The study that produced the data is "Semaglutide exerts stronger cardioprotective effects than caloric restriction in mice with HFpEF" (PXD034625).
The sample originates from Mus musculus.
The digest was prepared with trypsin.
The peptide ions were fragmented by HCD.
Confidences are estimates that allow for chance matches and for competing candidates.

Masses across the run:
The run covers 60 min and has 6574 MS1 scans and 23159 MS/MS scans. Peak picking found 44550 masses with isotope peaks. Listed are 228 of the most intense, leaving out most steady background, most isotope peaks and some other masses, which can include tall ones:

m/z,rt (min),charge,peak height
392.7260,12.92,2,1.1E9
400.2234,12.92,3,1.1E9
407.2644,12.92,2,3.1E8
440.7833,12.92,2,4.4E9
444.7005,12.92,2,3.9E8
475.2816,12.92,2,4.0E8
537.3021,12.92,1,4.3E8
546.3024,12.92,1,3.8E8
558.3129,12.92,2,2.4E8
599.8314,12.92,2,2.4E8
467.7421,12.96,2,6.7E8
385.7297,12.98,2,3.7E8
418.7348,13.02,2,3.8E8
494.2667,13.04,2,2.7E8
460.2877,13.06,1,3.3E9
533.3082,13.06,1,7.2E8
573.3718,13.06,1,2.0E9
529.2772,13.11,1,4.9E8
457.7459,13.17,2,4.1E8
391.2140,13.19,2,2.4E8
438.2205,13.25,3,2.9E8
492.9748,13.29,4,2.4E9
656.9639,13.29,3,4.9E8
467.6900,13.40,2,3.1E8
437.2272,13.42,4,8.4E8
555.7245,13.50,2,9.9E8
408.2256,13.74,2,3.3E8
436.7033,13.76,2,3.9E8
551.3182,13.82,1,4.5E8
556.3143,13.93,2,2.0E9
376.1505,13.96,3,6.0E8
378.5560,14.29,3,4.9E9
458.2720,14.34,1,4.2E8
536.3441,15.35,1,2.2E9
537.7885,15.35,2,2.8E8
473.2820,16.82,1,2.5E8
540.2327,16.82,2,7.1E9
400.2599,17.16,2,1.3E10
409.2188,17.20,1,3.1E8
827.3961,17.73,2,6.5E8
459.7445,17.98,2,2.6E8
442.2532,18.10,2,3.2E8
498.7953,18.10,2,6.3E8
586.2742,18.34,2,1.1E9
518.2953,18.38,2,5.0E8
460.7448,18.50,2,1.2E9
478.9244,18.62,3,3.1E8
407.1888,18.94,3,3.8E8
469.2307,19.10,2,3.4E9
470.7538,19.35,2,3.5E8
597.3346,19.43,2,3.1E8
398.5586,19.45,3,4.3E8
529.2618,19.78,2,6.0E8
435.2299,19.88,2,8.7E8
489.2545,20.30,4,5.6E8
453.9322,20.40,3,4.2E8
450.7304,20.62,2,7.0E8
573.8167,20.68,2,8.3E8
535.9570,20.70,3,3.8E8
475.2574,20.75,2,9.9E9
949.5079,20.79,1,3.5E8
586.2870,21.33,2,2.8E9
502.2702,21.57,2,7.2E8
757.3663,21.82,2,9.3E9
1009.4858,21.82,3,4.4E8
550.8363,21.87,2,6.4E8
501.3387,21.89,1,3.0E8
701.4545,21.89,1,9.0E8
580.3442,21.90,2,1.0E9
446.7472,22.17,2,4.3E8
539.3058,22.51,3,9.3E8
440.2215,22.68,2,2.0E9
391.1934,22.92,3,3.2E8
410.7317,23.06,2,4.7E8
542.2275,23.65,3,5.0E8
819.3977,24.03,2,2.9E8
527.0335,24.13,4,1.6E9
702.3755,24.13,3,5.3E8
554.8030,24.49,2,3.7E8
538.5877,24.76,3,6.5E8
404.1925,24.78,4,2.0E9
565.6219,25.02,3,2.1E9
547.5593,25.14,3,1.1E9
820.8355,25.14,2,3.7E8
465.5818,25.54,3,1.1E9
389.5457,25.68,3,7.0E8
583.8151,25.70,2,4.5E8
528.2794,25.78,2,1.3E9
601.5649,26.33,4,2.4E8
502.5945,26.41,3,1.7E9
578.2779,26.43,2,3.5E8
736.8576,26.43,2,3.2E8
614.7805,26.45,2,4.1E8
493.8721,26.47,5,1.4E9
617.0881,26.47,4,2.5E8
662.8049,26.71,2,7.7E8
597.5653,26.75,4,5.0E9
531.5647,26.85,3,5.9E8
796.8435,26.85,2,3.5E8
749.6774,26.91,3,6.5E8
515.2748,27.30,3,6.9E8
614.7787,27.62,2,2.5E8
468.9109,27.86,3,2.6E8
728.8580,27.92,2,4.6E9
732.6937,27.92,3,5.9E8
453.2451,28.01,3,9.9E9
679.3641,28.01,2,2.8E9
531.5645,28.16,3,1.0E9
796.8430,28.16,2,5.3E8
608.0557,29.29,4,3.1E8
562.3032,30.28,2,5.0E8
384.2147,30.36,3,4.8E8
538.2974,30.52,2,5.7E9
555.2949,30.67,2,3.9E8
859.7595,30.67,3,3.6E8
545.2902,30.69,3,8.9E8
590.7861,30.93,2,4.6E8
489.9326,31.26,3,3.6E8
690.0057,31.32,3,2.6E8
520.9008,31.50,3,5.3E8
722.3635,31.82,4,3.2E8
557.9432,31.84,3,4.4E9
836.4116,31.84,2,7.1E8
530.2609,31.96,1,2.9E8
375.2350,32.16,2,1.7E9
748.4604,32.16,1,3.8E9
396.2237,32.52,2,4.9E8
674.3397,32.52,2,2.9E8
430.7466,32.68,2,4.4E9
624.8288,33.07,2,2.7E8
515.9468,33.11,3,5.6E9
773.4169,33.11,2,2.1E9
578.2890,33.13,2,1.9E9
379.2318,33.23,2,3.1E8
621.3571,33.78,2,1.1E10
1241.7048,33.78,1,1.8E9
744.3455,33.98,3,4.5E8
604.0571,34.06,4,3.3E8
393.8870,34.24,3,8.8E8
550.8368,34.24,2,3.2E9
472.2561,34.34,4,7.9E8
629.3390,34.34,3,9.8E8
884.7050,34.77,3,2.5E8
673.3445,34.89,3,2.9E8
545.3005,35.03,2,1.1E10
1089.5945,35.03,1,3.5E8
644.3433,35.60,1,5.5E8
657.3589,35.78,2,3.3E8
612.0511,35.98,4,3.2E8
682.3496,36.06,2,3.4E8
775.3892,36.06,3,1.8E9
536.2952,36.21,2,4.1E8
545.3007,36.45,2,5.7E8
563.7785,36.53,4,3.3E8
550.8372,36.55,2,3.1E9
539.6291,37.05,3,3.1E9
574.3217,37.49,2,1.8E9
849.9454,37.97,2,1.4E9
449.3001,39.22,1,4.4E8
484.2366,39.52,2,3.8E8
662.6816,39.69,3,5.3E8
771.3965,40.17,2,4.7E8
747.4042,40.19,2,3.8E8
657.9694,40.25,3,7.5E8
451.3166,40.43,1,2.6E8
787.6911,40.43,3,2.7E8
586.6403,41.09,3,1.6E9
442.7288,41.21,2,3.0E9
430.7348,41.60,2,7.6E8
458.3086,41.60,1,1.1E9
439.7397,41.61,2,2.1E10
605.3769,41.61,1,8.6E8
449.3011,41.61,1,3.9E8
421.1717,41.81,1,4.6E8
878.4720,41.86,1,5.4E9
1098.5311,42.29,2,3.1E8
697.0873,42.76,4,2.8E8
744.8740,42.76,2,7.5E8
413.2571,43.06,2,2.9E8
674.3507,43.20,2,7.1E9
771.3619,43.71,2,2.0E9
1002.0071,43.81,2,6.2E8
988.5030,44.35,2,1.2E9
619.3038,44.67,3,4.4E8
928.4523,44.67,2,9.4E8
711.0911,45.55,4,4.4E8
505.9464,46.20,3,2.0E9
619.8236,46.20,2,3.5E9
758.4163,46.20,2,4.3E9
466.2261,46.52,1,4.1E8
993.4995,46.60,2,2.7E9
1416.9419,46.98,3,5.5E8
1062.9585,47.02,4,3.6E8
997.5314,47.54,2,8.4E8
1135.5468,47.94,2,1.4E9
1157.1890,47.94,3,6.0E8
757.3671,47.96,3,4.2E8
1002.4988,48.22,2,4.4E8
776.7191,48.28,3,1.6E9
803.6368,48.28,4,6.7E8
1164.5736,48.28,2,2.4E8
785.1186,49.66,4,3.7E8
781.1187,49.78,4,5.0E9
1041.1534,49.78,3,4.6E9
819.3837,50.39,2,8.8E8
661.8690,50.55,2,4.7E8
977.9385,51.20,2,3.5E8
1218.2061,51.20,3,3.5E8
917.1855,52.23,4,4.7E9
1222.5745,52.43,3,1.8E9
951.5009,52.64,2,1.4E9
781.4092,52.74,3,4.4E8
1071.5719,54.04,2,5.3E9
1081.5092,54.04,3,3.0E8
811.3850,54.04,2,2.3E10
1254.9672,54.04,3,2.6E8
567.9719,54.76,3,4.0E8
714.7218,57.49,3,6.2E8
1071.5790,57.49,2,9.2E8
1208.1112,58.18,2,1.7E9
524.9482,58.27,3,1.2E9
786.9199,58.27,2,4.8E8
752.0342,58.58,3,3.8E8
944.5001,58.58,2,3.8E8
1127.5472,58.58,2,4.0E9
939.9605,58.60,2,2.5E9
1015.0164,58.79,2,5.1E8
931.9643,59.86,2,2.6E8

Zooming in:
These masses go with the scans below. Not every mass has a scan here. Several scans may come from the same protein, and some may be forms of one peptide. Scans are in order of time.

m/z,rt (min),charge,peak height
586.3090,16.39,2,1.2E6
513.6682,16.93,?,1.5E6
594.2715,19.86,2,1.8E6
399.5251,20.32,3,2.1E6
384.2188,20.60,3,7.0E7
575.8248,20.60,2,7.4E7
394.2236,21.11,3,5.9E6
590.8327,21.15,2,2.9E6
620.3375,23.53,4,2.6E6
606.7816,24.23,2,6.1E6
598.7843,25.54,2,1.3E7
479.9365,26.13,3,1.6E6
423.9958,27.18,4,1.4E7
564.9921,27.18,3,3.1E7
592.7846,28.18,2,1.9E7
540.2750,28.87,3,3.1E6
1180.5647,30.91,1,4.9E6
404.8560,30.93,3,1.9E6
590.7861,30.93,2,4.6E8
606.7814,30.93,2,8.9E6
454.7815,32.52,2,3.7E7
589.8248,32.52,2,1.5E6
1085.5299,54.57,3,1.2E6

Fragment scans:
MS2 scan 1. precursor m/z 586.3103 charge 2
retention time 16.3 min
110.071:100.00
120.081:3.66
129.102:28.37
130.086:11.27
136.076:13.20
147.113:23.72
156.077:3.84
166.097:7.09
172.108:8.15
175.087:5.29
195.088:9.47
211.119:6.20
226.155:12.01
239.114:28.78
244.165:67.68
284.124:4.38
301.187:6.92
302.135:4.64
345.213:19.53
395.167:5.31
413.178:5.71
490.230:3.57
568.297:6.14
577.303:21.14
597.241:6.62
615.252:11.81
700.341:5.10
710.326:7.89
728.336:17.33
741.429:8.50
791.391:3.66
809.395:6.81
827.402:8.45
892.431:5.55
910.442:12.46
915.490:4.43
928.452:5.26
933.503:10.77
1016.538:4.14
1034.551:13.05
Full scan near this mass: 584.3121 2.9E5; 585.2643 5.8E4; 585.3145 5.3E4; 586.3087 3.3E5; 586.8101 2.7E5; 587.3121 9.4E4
Matches:
1. HTSSW[Oxidation]LVTPK (fairly high, 90%)
Peaks accounted for:
110.071,imm(H)
129.102,y1-H2O+
130.086,y1-NH3+
147.113,y1+
211.119,a2+
226.155,y2-H2O+
239.114,b2+
244.165,y2+
345.213,y3+
395.167,b4-H2O+
413.178,b4+
490.230,internal-SSW[Oxidation]L
577.303,precursor-H2O++
597.241,b5-H2O+
615.252,b5+
700.341,a6+
710.326,b6-H2O+
728.336,b6+
741.429,y6-H2O+
809.395,b7-H2O+
827.402,b7+
910.442,b8-H2O+
915.490,y8-H2O+
928.452,b8+
933.503,y8+
1016.538,y9-H2O+
1034.551,y9+

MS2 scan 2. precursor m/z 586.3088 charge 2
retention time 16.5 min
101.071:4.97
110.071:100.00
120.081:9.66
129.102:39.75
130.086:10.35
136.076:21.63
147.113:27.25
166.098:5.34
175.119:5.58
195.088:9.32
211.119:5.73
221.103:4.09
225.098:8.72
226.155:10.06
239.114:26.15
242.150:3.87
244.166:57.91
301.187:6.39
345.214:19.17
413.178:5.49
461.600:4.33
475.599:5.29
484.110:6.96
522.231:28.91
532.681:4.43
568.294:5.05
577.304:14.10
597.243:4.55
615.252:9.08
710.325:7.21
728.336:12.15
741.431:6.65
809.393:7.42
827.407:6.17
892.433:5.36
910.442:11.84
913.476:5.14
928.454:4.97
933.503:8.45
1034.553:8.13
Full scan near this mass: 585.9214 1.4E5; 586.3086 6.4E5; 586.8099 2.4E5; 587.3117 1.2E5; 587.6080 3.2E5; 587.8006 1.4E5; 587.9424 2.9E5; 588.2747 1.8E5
The same precursor as scan 1 and at about the same time. Shared peaks include scan 1's b6+, b7+, b8+, y1+, y2+, y3+, y8+ and y9+.
Matches:
1. HTSSW[Oxidation]LVTPK (fairly high, 90%)
Peaks accounted for:
110.071,imm(H)
129.102,y1-H2O+
130.086,y1-NH3+
147.113,y1+
211.119,a2+
221.103,b2-H2O+
226.155,y2-H2O+
239.114,b2+
244.166,y2+
345.214,y3+
413.178,b4+
577.304,precursor-H2O++
597.243,b5-H2O+
615.252,b5+
710.325,b6-H2O+
728.336,b6+
741.431,y6-H2O+
809.393,b7-H2O+
827.407,b7+
910.442,b8-H2O+
928.454,b8+
933.503,y8+
1034.553,y9+

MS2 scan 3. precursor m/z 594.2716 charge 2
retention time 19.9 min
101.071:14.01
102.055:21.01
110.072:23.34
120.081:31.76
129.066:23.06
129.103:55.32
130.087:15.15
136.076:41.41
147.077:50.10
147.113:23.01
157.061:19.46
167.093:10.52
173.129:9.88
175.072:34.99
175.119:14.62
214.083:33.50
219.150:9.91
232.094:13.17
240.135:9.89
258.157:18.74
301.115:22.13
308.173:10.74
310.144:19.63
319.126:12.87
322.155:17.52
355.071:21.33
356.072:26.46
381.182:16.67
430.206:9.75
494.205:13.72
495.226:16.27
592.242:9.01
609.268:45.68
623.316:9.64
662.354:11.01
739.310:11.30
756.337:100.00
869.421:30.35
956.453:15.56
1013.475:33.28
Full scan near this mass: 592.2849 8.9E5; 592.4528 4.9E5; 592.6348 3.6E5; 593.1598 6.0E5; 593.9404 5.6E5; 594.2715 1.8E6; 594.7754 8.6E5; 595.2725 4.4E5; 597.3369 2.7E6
Matches:
1. SSGSLFNNAM[Dioxidation]K (fairly high, 90%)
Peaks accounted for:
120.081,imm(F)
129.103,y1-H2O+
130.087,y1-NH3+
147.077,a2+
147.113,y1+
157.061,b2-H2O+
175.072,b2+
214.083,b3-H2O+
232.094,b3+
301.115,b4-H2O+
310.144,y2+
319.126,b4+
381.182,y3+
495.226,y4+
592.242,y5-NH3+
609.268,y5+
739.310,y6-NH3+
756.337,y6+
869.421,y7+
956.453,y8+
1013.475,y9+

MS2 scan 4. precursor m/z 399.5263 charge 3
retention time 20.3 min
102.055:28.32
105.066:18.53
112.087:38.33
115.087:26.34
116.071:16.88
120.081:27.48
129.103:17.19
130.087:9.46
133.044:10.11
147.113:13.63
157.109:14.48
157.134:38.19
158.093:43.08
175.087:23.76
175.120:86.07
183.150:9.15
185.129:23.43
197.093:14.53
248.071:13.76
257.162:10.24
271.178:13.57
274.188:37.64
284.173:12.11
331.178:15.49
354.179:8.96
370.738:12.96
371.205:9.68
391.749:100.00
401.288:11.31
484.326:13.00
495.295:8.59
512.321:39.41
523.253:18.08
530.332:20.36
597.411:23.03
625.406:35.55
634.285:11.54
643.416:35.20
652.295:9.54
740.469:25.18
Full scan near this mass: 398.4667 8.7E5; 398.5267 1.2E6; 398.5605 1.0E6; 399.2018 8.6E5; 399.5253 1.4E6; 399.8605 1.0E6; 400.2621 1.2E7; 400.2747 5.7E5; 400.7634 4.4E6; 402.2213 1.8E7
Matches:
1. ALSC[Carbamidomethyl]LESSW[Oxidation]K (low, 40%)
Peaks accounted for:
102.055,imm(E)
129.103,y1-H2O+
130.087,y1-NH3+
133.044,imm(C(cam))
147.113,y1+
157.134,a2+
185.129,b2+
331.178,y2-H2O+
523.253,y4+
634.285,y5-H2O+
652.295,y5+

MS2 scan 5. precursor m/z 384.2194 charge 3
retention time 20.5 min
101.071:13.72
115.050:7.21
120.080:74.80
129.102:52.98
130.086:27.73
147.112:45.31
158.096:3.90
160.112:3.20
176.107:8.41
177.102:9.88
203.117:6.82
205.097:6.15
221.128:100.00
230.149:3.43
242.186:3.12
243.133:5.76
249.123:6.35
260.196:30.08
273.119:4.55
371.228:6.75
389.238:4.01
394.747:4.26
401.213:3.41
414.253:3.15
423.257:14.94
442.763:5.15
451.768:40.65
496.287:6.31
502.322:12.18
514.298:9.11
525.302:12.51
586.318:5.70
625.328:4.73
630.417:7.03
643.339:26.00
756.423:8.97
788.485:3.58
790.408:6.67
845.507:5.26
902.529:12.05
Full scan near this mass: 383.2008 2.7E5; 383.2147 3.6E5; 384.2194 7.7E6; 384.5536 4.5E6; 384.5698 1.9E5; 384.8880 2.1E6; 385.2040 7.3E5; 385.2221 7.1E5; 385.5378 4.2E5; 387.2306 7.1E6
Matches:
1. TFGGGTKLEIK (high, 98%)
Peaks accounted for:
115.050,internal-GG
120.080,imm(F)
129.102,y1-H2O+
130.086,y1-NH3+
147.112,y1+
177.102,internal-FG-CO
205.097,internal-FG
221.128,a2+
230.149,internal-TK
242.186,y2-H2O+
243.133,internal-LE
249.123,b2+
260.196,y2+
273.119,internal-GGGT
371.228,y3-H2O+
389.238,y3+
394.747,y7++
414.253,y8-H2O++
423.257,y8++
442.763,y9-H2O++
451.768,y9++
502.322,y4+
525.302,y10++
630.417,y5+
788.485,y7+
845.507,y8+
902.529,y9+

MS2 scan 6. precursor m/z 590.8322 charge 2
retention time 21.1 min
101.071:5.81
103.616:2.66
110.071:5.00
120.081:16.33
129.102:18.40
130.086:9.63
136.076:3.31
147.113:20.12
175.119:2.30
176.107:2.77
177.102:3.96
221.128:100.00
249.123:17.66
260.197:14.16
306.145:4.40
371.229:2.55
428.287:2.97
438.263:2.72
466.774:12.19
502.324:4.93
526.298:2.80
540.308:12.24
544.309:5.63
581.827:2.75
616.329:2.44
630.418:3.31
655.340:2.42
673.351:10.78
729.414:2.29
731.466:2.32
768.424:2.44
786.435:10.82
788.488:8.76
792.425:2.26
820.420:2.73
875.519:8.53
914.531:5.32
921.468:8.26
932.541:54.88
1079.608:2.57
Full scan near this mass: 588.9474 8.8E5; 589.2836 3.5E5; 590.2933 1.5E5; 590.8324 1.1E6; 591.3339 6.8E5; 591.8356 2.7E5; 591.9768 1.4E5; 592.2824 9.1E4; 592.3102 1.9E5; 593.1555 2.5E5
Matches:
1. TFGSGTKLEIK (high, 99%)
Peaks accounted for:
120.081,imm(F)
129.102,y1-H2O+
130.086,y1-NH3+
147.113,y1+
221.128,a2+
249.123,b2+
260.197,y2+
306.145,b3+
371.229,y3-H2O+
438.263,y8++
466.774,y9++
502.324,y4+
540.308,y10++
581.827,precursor-H2O++
630.418,y5+
731.466,y6+
788.488,y7+
792.425,b8+
875.519,y8+
914.531,y9-H2O+
921.468,b9+
932.541,y9+
1079.608,y10+

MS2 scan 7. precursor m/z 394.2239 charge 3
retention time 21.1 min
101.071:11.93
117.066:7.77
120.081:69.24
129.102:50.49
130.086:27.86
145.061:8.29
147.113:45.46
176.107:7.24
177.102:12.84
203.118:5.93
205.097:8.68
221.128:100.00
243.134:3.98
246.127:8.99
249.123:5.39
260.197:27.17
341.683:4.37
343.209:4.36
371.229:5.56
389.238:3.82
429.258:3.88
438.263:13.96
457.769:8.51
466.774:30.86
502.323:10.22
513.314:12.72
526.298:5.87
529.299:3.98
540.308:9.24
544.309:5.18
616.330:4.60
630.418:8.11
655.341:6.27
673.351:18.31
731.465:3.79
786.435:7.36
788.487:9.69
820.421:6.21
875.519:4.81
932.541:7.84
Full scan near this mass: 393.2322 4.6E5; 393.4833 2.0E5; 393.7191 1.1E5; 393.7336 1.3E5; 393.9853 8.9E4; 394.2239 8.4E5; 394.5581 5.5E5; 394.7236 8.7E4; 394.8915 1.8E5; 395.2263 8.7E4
The same neutral mass as scan 6, in a different charge state and at about the same time. Recurring here: scan 6's y5+, y6+, y7+, y8+, y8++, y9+, y9++ and y10++.
Matches:
1. TFGSGTKLEIK (high, 99%)
Peaks accounted for:
117.066,internal-GS-CO
120.081,imm(F)
129.102,y1-H2O+
130.086,y1-NH3+
145.061,internal-GS
147.113,y1+
177.102,internal-FG-CO
205.097,internal-FG
221.128,a2+
243.134,internal-LE
249.123,b2+
260.197,y2+
371.229,y3-H2O+
389.238,y3+
429.258,y8-H2O++
438.263,y8++
457.769,y9-H2O++
466.774,y9++
502.323,y4+
540.308,y10++
630.418,y5+
731.465,y6+
788.487,y7+
875.519,y8+
932.541,y9+

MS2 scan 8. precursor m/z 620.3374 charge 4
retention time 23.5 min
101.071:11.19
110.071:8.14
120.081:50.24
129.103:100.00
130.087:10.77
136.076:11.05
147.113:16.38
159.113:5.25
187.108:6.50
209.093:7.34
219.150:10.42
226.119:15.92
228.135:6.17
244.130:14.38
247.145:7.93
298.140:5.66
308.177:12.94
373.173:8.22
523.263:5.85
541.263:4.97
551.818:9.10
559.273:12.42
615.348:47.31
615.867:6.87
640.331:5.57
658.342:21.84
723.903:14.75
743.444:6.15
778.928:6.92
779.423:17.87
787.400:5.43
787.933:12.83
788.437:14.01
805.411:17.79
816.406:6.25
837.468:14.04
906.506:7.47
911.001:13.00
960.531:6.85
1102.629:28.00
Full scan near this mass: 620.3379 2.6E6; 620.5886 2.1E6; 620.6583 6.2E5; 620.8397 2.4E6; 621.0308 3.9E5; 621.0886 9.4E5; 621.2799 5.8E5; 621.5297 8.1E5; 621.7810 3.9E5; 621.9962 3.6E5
Matches:
1. N[Deamidated]KESVVFVQTDKPVYKPGQSVK (high, 99%)
Peaks accounted for:
101.071,imm(Q)
120.081,imm(F)
129.103,y1-H2O+
130.087,y1-NH3+
136.076,imm(Y)
147.113,y1+
159.113,internal-SV-CO
187.108,internal-SV
219.150,internal-VF-CO
226.119,b2-H2O+
228.135,internal-VQ
244.130,b2+
247.145,internal-VF
308.177,y6++
373.173,b3+
541.263,b5-H2O+
551.818,y10++
559.273,b5+
615.348,y6+
615.867,y11++
640.331,b6-H2O+
658.342,b6+
723.903,y13++
743.444,y7+
778.928,y14-H2O++
779.423,y14-NH3++
787.400,b7-H2O+
787.933,y14++
788.437,y21+++
805.411,b7+
837.468,y15++
906.506,y8+
911.001,y16++
960.531,y17++
1102.629,y10+

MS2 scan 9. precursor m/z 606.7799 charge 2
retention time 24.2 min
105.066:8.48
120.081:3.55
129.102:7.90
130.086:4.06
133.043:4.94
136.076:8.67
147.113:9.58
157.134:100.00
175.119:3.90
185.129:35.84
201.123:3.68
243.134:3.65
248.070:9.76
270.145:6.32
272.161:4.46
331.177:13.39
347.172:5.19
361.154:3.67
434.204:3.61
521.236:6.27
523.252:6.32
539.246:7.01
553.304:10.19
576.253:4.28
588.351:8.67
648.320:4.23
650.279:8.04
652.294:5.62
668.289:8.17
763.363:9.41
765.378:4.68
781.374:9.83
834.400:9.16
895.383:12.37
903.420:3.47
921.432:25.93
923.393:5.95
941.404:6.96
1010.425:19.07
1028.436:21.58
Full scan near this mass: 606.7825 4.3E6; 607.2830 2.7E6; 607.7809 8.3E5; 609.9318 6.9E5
Matches:
1. ALSC[Carbamidomethyl]LESSW[Dioxidation]K (fairly high, 90%)
Peaks accounted for:
129.102,y1-H2O+
130.086,y1-NH3+
133.043,imm(C(cam))
147.113,y1+
157.134,a2+
185.129,b2+
201.123,internal-LS
243.134,internal-LE
248.070,internal-SC[Carbamidomethyl]
272.161,b3+
347.172,y2-H2O+
361.154,internal-LSC[Carbamidomethyl]
434.204,y3-H2O+
521.236,y4-H2O+
539.246,y4+
650.279,y5-H2O+
668.289,y5+
763.363,y6-H2O+
781.374,y6+
923.393,y7-H2O+
941.404,y7+
1010.425,y8-H2O+
1028.436,y8+

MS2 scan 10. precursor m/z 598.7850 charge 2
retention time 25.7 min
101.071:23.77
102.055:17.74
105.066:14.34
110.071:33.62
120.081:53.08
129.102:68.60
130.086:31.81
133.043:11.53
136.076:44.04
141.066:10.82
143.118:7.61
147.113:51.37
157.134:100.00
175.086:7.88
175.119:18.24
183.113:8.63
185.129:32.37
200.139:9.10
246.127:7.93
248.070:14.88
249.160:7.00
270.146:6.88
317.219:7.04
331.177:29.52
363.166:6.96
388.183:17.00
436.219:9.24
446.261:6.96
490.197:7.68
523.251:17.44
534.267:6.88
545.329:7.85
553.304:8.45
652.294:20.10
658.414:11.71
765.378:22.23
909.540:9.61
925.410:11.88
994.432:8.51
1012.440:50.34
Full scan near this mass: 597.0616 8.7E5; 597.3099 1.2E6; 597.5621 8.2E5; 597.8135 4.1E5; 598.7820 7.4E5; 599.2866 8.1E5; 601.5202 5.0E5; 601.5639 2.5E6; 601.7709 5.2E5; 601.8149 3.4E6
Against scan 9, this peptide measures about 15.99 Da lighter. Shared peaks include that scan's b2+ and y1+. Shifted by that mass: scan 9's y4+ to 523.251, y5+ to 652.294, y6+ to 765.378, y7+ to 925.410, y8+ to 1012.440.
Matches:
1. ALSC[Carbamidomethyl]LESSW[Oxidation]K (medium, 75%)
Peaks accounted for:
102.055,imm(E)
129.102,y1-H2O+
130.086,y1-NH3+
133.043,imm(C(cam))
147.113,y1+
157.134,a2+
185.129,b2+
248.070,internal-SC[Carbamidomethyl]
331.177,y2-H2O+
436.219,y3+
490.197,internal-SC[Carbamidomethyl]LE
523.251,y4+
652.294,y5+
765.378,y6+
925.410,y7+
994.432,y8-H2O+
1012.440,y8+

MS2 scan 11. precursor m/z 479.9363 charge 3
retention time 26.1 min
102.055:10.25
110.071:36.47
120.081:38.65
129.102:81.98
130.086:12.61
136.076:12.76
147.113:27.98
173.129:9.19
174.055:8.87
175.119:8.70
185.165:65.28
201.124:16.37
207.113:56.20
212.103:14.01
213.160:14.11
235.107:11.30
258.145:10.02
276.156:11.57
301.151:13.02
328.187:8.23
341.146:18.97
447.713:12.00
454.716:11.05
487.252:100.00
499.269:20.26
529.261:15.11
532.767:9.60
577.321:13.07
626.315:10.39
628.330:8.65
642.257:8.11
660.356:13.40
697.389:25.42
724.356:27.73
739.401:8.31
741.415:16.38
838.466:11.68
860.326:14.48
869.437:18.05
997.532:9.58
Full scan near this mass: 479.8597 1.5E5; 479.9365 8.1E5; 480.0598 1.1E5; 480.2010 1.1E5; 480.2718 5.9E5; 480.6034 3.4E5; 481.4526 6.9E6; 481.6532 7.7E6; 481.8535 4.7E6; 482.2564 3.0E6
Matches:
1. LVDIKGDPIPNEK (high, 99%)
Peaks accounted for:
102.055,imm(E)
129.102,y1-H2O+
130.086,y1-NH3+
147.113,y1+
185.165,a2+
212.103,internal-PN
213.160,b2+
258.145,y2-H2O+
276.156,y2+
301.151,internal-KGD
328.187,b3+
341.146,internal-PNE
487.252,y4+
499.269,y9++
697.389,y6+
741.415,b7+
838.466,b8+
869.437,y8+
997.532,y9+

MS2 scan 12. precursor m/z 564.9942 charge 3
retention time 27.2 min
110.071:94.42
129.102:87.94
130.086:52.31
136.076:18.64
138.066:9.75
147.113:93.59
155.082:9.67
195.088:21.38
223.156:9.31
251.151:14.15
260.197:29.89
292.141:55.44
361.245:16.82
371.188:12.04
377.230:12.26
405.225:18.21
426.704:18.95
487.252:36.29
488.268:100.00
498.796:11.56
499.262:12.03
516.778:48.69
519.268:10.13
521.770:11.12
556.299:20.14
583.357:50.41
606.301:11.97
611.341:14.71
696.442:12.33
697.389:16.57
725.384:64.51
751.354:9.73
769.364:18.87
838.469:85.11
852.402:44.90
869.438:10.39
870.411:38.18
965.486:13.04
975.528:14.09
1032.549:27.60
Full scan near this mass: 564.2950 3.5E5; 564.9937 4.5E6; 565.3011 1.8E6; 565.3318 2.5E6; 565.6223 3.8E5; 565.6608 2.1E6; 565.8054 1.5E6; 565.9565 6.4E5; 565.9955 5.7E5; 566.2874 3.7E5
Against scan 11, this peptide measures about 255.17 Da heavier. The peaks in common include scan 11's y1+, y4+, y6+ and y8+. Shifted by that mass: scan 11's b3+ to 583.357 (b5+ here).
Matches:
1. VRLVDIKGDPIPNEK (fairly high, 90%)
Peaks accounted for:
129.102,y1-H2O+
130.086,y1-NH3+
147.113,y1+
487.252,y4+
498.796,b9++
583.357,b5+
696.442,b6+
697.389,y6+
869.438,y8+

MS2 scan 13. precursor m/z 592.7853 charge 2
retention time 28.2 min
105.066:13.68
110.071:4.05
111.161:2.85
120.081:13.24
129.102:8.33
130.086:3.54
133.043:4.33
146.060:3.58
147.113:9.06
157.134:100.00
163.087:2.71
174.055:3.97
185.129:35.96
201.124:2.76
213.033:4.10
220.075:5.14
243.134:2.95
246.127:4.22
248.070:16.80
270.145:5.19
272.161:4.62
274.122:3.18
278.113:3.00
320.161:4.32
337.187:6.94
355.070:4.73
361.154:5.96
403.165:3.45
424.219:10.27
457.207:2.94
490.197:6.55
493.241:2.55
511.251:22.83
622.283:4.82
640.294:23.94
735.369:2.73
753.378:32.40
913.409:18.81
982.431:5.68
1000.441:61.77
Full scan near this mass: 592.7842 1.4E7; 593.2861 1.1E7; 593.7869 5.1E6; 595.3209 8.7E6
Against scan 9, the neutral mass is about 27.99 Da lighter. Shared peaks include that scan's b2+, b3+ and y1+. Moved by the same mass: that scan's y4+ to 511.251, y5+ to 640.294, y6+ to 753.378, y7+ to 913.409, y8+ to 1000.441.
Matches:
1. ALSC[Carbamidomethyl]LESSW[Trp->Kynurenin]K (fairly high, 90%)
Peaks accounted for:
129.102,y1-H2O+
130.086,y1-NH3+
133.043,imm(C(cam))
147.113,y1+
157.134,a2+
185.129,b2+
201.124,internal-LS
220.075,internal-SC[Carbamidomethyl]-CO
243.134,internal-LE
246.127,internal-C[Carbamidomethyl]L-CO
248.070,internal-SC[Carbamidomethyl]
272.161,b3+
274.122,internal-C[Carbamidomethyl]L
278.113,internal-SW[Trp->Kynurenin]
320.161,y2-NH3+
337.187,y2+
361.154,internal-LSC[Carbamidomethyl]
403.165,internal-C[Carbamidomethyl]LE
424.219,y3+
457.207,y7++
490.197,internal-SC[Carbamidomethyl]LE
493.241,y4-H2O+
511.251,y4+
622.283,y5-H2O+
640.294,y5+
735.369,y6-H2O+
753.378,y6+
913.409,y7+
982.431,y8-H2O+
1000.441,y8+

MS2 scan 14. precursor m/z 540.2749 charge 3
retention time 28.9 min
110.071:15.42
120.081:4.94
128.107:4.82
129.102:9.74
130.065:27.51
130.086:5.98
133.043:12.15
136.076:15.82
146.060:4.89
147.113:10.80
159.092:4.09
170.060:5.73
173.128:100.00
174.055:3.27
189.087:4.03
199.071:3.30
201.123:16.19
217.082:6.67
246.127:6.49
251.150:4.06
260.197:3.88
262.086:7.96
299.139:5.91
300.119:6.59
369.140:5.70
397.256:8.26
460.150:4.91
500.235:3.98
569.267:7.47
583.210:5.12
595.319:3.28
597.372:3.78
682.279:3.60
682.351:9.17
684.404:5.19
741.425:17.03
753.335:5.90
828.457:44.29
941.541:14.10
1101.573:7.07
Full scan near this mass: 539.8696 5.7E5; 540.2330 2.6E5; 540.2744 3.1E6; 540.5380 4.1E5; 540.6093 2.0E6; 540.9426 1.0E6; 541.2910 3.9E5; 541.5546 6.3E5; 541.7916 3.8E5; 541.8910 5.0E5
Matches:
1. SIDTTC[Carbamidomethyl]ISGSSLHIK (high, 99%)
Peaks accounted for:
110.071,imm(H)
129.102,y1-H2O+
130.086,y1-NH3+
133.043,imm(C(cam))
147.113,y1+
173.128,a2+
189.087,internal-DT-CO
199.071,internal-DT-H2O
201.123,b2+
217.082,internal-DT
251.150,internal-LH
260.197,y2+
262.086,internal-TC[Carbamidomethyl]
397.256,y3+
500.235,b5-H2O+
597.372,y5+
684.404,y6+
741.425,y7+
828.457,y8+
941.541,y9+
1101.573,y10+

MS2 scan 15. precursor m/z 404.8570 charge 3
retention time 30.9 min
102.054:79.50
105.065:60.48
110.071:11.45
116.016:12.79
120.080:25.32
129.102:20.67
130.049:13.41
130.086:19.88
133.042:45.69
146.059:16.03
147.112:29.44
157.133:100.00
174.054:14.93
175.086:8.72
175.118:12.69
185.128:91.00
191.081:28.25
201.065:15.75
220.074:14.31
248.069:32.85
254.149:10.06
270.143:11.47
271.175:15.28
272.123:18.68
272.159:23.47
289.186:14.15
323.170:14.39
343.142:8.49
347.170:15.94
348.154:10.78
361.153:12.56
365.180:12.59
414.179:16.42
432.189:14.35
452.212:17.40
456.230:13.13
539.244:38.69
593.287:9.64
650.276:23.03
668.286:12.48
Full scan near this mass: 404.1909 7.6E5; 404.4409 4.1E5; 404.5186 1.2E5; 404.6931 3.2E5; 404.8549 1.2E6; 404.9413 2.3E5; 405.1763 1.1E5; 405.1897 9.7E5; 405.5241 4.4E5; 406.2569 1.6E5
The same neutral mass as scan 9, in a different charge state, but 7 min later. Shared peaks include scan 9's b2+, b3+, y1+, y4+ and y5+.
Matches:
1. ALSC[Carbamidomethyl]LESSW[Dioxidation]K (fairly high, 90%)
Peaks accounted for:
102.054,imm(E)
129.102,y1-H2O+
130.086,y1-NH3+
133.042,imm(C(cam))
147.112,y1+
157.133,a2+
185.128,b2+
220.074,internal-SC[Carbamidomethyl]-CO
248.069,internal-SC[Carbamidomethyl]
254.149,b3-H2O+
272.159,b3+
343.142,internal-LSC[Carbamidomethyl]-H2O
347.170,y2-H2O+
348.154,y2-NH3+
361.153,internal-LSC[Carbamidomethyl]
365.180,y2+
414.179,b4-H2O+
432.189,b4+
452.212,y3+
539.244,y4+
650.276,y5-H2O+
668.286,y5+

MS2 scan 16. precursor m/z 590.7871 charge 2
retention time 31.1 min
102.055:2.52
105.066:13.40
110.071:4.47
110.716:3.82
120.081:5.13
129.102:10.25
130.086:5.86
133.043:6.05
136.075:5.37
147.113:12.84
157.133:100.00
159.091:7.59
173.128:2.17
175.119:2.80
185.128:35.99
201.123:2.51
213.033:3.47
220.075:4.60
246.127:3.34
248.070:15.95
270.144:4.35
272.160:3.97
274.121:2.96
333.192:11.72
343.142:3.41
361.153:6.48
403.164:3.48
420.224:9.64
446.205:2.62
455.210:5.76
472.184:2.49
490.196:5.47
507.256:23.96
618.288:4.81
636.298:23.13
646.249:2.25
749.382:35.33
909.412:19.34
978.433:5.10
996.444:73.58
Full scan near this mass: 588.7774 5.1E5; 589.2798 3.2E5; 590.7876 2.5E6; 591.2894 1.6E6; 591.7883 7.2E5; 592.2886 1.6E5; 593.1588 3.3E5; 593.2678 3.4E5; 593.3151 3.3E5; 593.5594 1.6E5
Against scan 13, the neutral mass is about 4.00 Da lighter. The peaks in common include that scan's b2+, b3+ and y1+. Moved by the same mass: that scan's y2+ to 333.192, y3+ to 420.224, y4+ to 507.256, y5+ to 636.298, y6+ to 749.382.
Matches:
1. ALSC[Carbamidomethyl]LESSWK (high, 99%)
Peaks accounted for:
102.055,imm(E)
129.102,y1-H2O+
130.086,y1-NH3+
133.043,imm(C(cam))
147.113,y1+
157.133,a2+
159.091,imm(W)
173.128,internal-LS-CO
185.128,b2+
201.123,internal-LS
220.075,internal-SC[Carbamidomethyl]-CO
246.127,internal-C[Carbamidomethyl]L-CO
248.070,internal-SC[Carbamidomethyl]
272.160,b3+
274.121,internal-C[Carbamidomethyl]L
333.192,y2+
343.142,internal-LSC[Carbamidomethyl]-H2O
361.153,internal-LSC[Carbamidomethyl]
403.164,internal-C[Carbamidomethyl]LE
420.224,y3+
446.205,y7-H2O++
455.210,y7++
490.196,internal-SC[Carbamidomethyl]LE
507.256,y4+
618.288,y5-H2O+
636.298,y5+
749.382,y6+
909.412,y7+
978.433,y8-H2O+
996.444,y8+

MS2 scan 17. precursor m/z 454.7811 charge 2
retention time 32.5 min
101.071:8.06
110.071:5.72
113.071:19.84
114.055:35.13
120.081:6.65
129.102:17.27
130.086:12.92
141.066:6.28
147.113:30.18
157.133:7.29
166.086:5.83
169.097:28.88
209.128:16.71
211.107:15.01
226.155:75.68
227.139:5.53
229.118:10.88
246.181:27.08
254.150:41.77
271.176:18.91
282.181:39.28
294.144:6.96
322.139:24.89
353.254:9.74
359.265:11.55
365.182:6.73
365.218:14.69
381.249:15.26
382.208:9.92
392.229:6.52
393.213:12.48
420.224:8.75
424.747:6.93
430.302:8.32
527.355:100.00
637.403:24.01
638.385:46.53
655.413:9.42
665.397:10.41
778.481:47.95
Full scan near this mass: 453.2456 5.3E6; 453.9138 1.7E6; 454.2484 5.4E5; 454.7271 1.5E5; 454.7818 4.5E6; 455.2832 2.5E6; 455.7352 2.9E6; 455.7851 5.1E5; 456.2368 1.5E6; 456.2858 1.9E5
Matches:
1. [Delta:H(2)C(2)]-NLQPAIVK (medium, 80%)
Peaks accounted for:
101.071,imm(Q)
113.071,a1+
129.102,y1-H2O+
130.086,y1-NH3+
141.066,b1+
147.113,y1+
169.097,internal-PA
226.155,a2+
246.181,y2+
254.150,b2+
282.181,internal-PAI
359.265,y3+
365.182,b3-NH3+
381.249,internal-PAIV
382.208,b3+
430.302,y4+
527.355,y5+
638.385,y6-NH3+
655.413,y6+

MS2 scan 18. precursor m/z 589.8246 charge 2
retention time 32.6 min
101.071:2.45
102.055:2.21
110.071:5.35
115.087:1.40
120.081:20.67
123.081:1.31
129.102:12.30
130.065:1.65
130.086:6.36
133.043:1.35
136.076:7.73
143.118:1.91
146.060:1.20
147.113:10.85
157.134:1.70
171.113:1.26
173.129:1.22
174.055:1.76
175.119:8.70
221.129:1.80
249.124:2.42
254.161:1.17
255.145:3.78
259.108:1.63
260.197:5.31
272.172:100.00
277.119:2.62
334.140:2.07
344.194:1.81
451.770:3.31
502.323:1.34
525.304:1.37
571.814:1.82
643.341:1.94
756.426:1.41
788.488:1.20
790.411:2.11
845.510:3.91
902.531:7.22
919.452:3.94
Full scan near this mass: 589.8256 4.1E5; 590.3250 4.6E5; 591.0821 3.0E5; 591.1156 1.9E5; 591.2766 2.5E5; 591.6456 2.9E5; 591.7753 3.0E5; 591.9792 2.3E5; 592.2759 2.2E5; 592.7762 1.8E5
Against scan 5, this peptide measures about 28.00 Da heavier. The peaks in common include that scan's y1+, y2+, y4+, y7+, y8+, y9+, y9++ and y10++. Moved by the same mass: scan 5's b2+ to 277.119.
Matches:
1. [Formyl]-TFGGGTKLEIK (fairly high, 85%)
2. T[Formyl]FGGGTKLEIK (very low, 5%)
The doubt is over which residue is modified.
Peaks accounted for (top candidate):
102.055,a1+
120.081,imm(F)
129.102,y1-H2O+
130.086,y1-NH3+
147.113,y1+
249.124,a2+
259.108,b2-H2O+
260.197,y2+
277.119,b2+
334.140,b3+
344.194,internal-GGTK
451.770,y9++
502.323,y4+
525.304,y10++
788.488,y7+
790.411,b8+
845.510,y8+
902.531,y9+
919.452,b9+

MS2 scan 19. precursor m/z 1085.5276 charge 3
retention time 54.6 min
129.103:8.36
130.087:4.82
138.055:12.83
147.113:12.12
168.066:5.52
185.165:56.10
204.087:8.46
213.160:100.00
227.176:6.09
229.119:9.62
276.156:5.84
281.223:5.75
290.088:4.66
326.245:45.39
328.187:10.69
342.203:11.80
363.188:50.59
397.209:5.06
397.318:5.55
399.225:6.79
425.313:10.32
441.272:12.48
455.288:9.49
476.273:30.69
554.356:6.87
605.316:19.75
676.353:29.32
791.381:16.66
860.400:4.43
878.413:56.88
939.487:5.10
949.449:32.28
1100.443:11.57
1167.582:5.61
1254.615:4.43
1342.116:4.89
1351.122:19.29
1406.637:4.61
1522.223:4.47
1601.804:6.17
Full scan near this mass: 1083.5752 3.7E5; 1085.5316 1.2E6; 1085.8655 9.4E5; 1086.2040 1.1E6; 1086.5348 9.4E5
Matches:
1. VLIVEPEGIKQEHTFSSLFC[Trioxidation]ASDAEISEK (fairly high, 90%)
Peaks accounted for:
129.103,y1-H2O+
130.087,y1-NH3+
147.113,y1+
185.165,a2+
213.160,b2+
227.176,internal-LI
229.119,internal-VE
276.156,y2+
326.245,b3+
342.203,internal-IVE
363.188,y3+
397.209,internal-PEGI
397.318,a4+
425.313,b4+
455.288,internal-LIVE
476.273,y4+
554.356,b5+
605.316,y5+
676.353,y6+
791.381,y7+
860.400,y8-H2O+
878.413,y8+
939.487,b17-NH3++
949.449,y9+
1100.443,y10+
1342.116,y24-H2O++
1351.122,y24++
1406.637,y25-H2O++

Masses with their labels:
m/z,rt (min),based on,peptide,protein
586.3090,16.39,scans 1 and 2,HTSSW[Oxidation]LVTPK,Mug1 (or a close relative)
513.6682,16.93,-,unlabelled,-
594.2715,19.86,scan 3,SSGSLFNNAM[Dioxidation]K,Mug1
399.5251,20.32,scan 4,ALSC[Carbamidomethyl]LESSW[Oxidation]K (only a guess),"Mug1 (or a close relative), if the peptide is right"
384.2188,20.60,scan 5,TFGGGTKLEIK,Igk (or a close relative)
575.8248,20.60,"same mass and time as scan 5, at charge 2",TFGGGTKLEIK,Igk (or a close relative)
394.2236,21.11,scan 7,TFGSGTKLEIK,a variant or close relative of Igk
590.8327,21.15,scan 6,TFGSGTKLEIK,a variant or close relative of Igk
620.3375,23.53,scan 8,N[Deamidated]KESVVFVQTDKPVYKPGQSVK,Mug1 (or a close relative)
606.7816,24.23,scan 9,ALSC[Carbamidomethyl]LESSW[Dioxidation]K,Mug1 (or a close relative)
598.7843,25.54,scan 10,ALSC[Carbamidomethyl]LESSW[Oxidation]K (uncertain),"Mug1 (or a close relative), if the peptide is right"
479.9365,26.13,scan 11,LVDIKGDPIPNEK,Mug1
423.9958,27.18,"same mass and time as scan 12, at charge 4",VRLVDIKGDPIPNEK,Mug1
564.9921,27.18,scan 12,VRLVDIKGDPIPNEK,Mug1
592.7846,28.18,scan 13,ALSC[Carbamidomethyl]LESSW[Trp->Kynurenin]K,Mug1 (or a close relative)
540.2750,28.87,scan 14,SIDTTC[Carbamidomethyl]ISGSSLHIK,Mug1
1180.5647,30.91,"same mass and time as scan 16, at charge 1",ALSC[Carbamidomethyl]LESSWK,Mug1 (or a close relative)
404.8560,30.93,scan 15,ALSC[Carbamidomethyl]LESSW[Dioxidation]K,Mug1 (or a close relative)
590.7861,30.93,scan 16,ALSC[Carbamidomethyl]LESSWK,Mug1 (or a close relative)
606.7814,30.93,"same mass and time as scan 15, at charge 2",ALSC[Carbamidomethyl]LESSW[Dioxidation]K,Mug1 (or a close relative)
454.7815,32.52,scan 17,[Delta:H(2)C(2)]-NLQPAIVK (uncertain),"Mug1 (or a close relative), if the peptide is right"
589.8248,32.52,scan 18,[Formyl]-TFGGGTKLEIK (site uncertain),Igk (or a close relative)
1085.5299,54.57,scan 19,VLIVEPEGIKQEHTFSSLFC[Trioxidation]ASDAEISEK,Mug1

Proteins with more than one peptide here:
- Scans 1, 2, 3, 8, 9, 11, 12, 13, 14, 15, 16 and 19: 8 peptides of Murinoglobulin-1 (Mug1, P28665). These scans cover residues 124-145, 359-373, 398-412, 856-865, 904-932, 1084-1094 and 1126-1135 of its 1476 residues. 3 of the peptides could also come from a close relative. Scans 4, 10 and 17 may belong here too.
- Scans 5, 6, 7 and 18: 2 peptides of Igk protein (Igk, Q58EU8) or of its close relatives.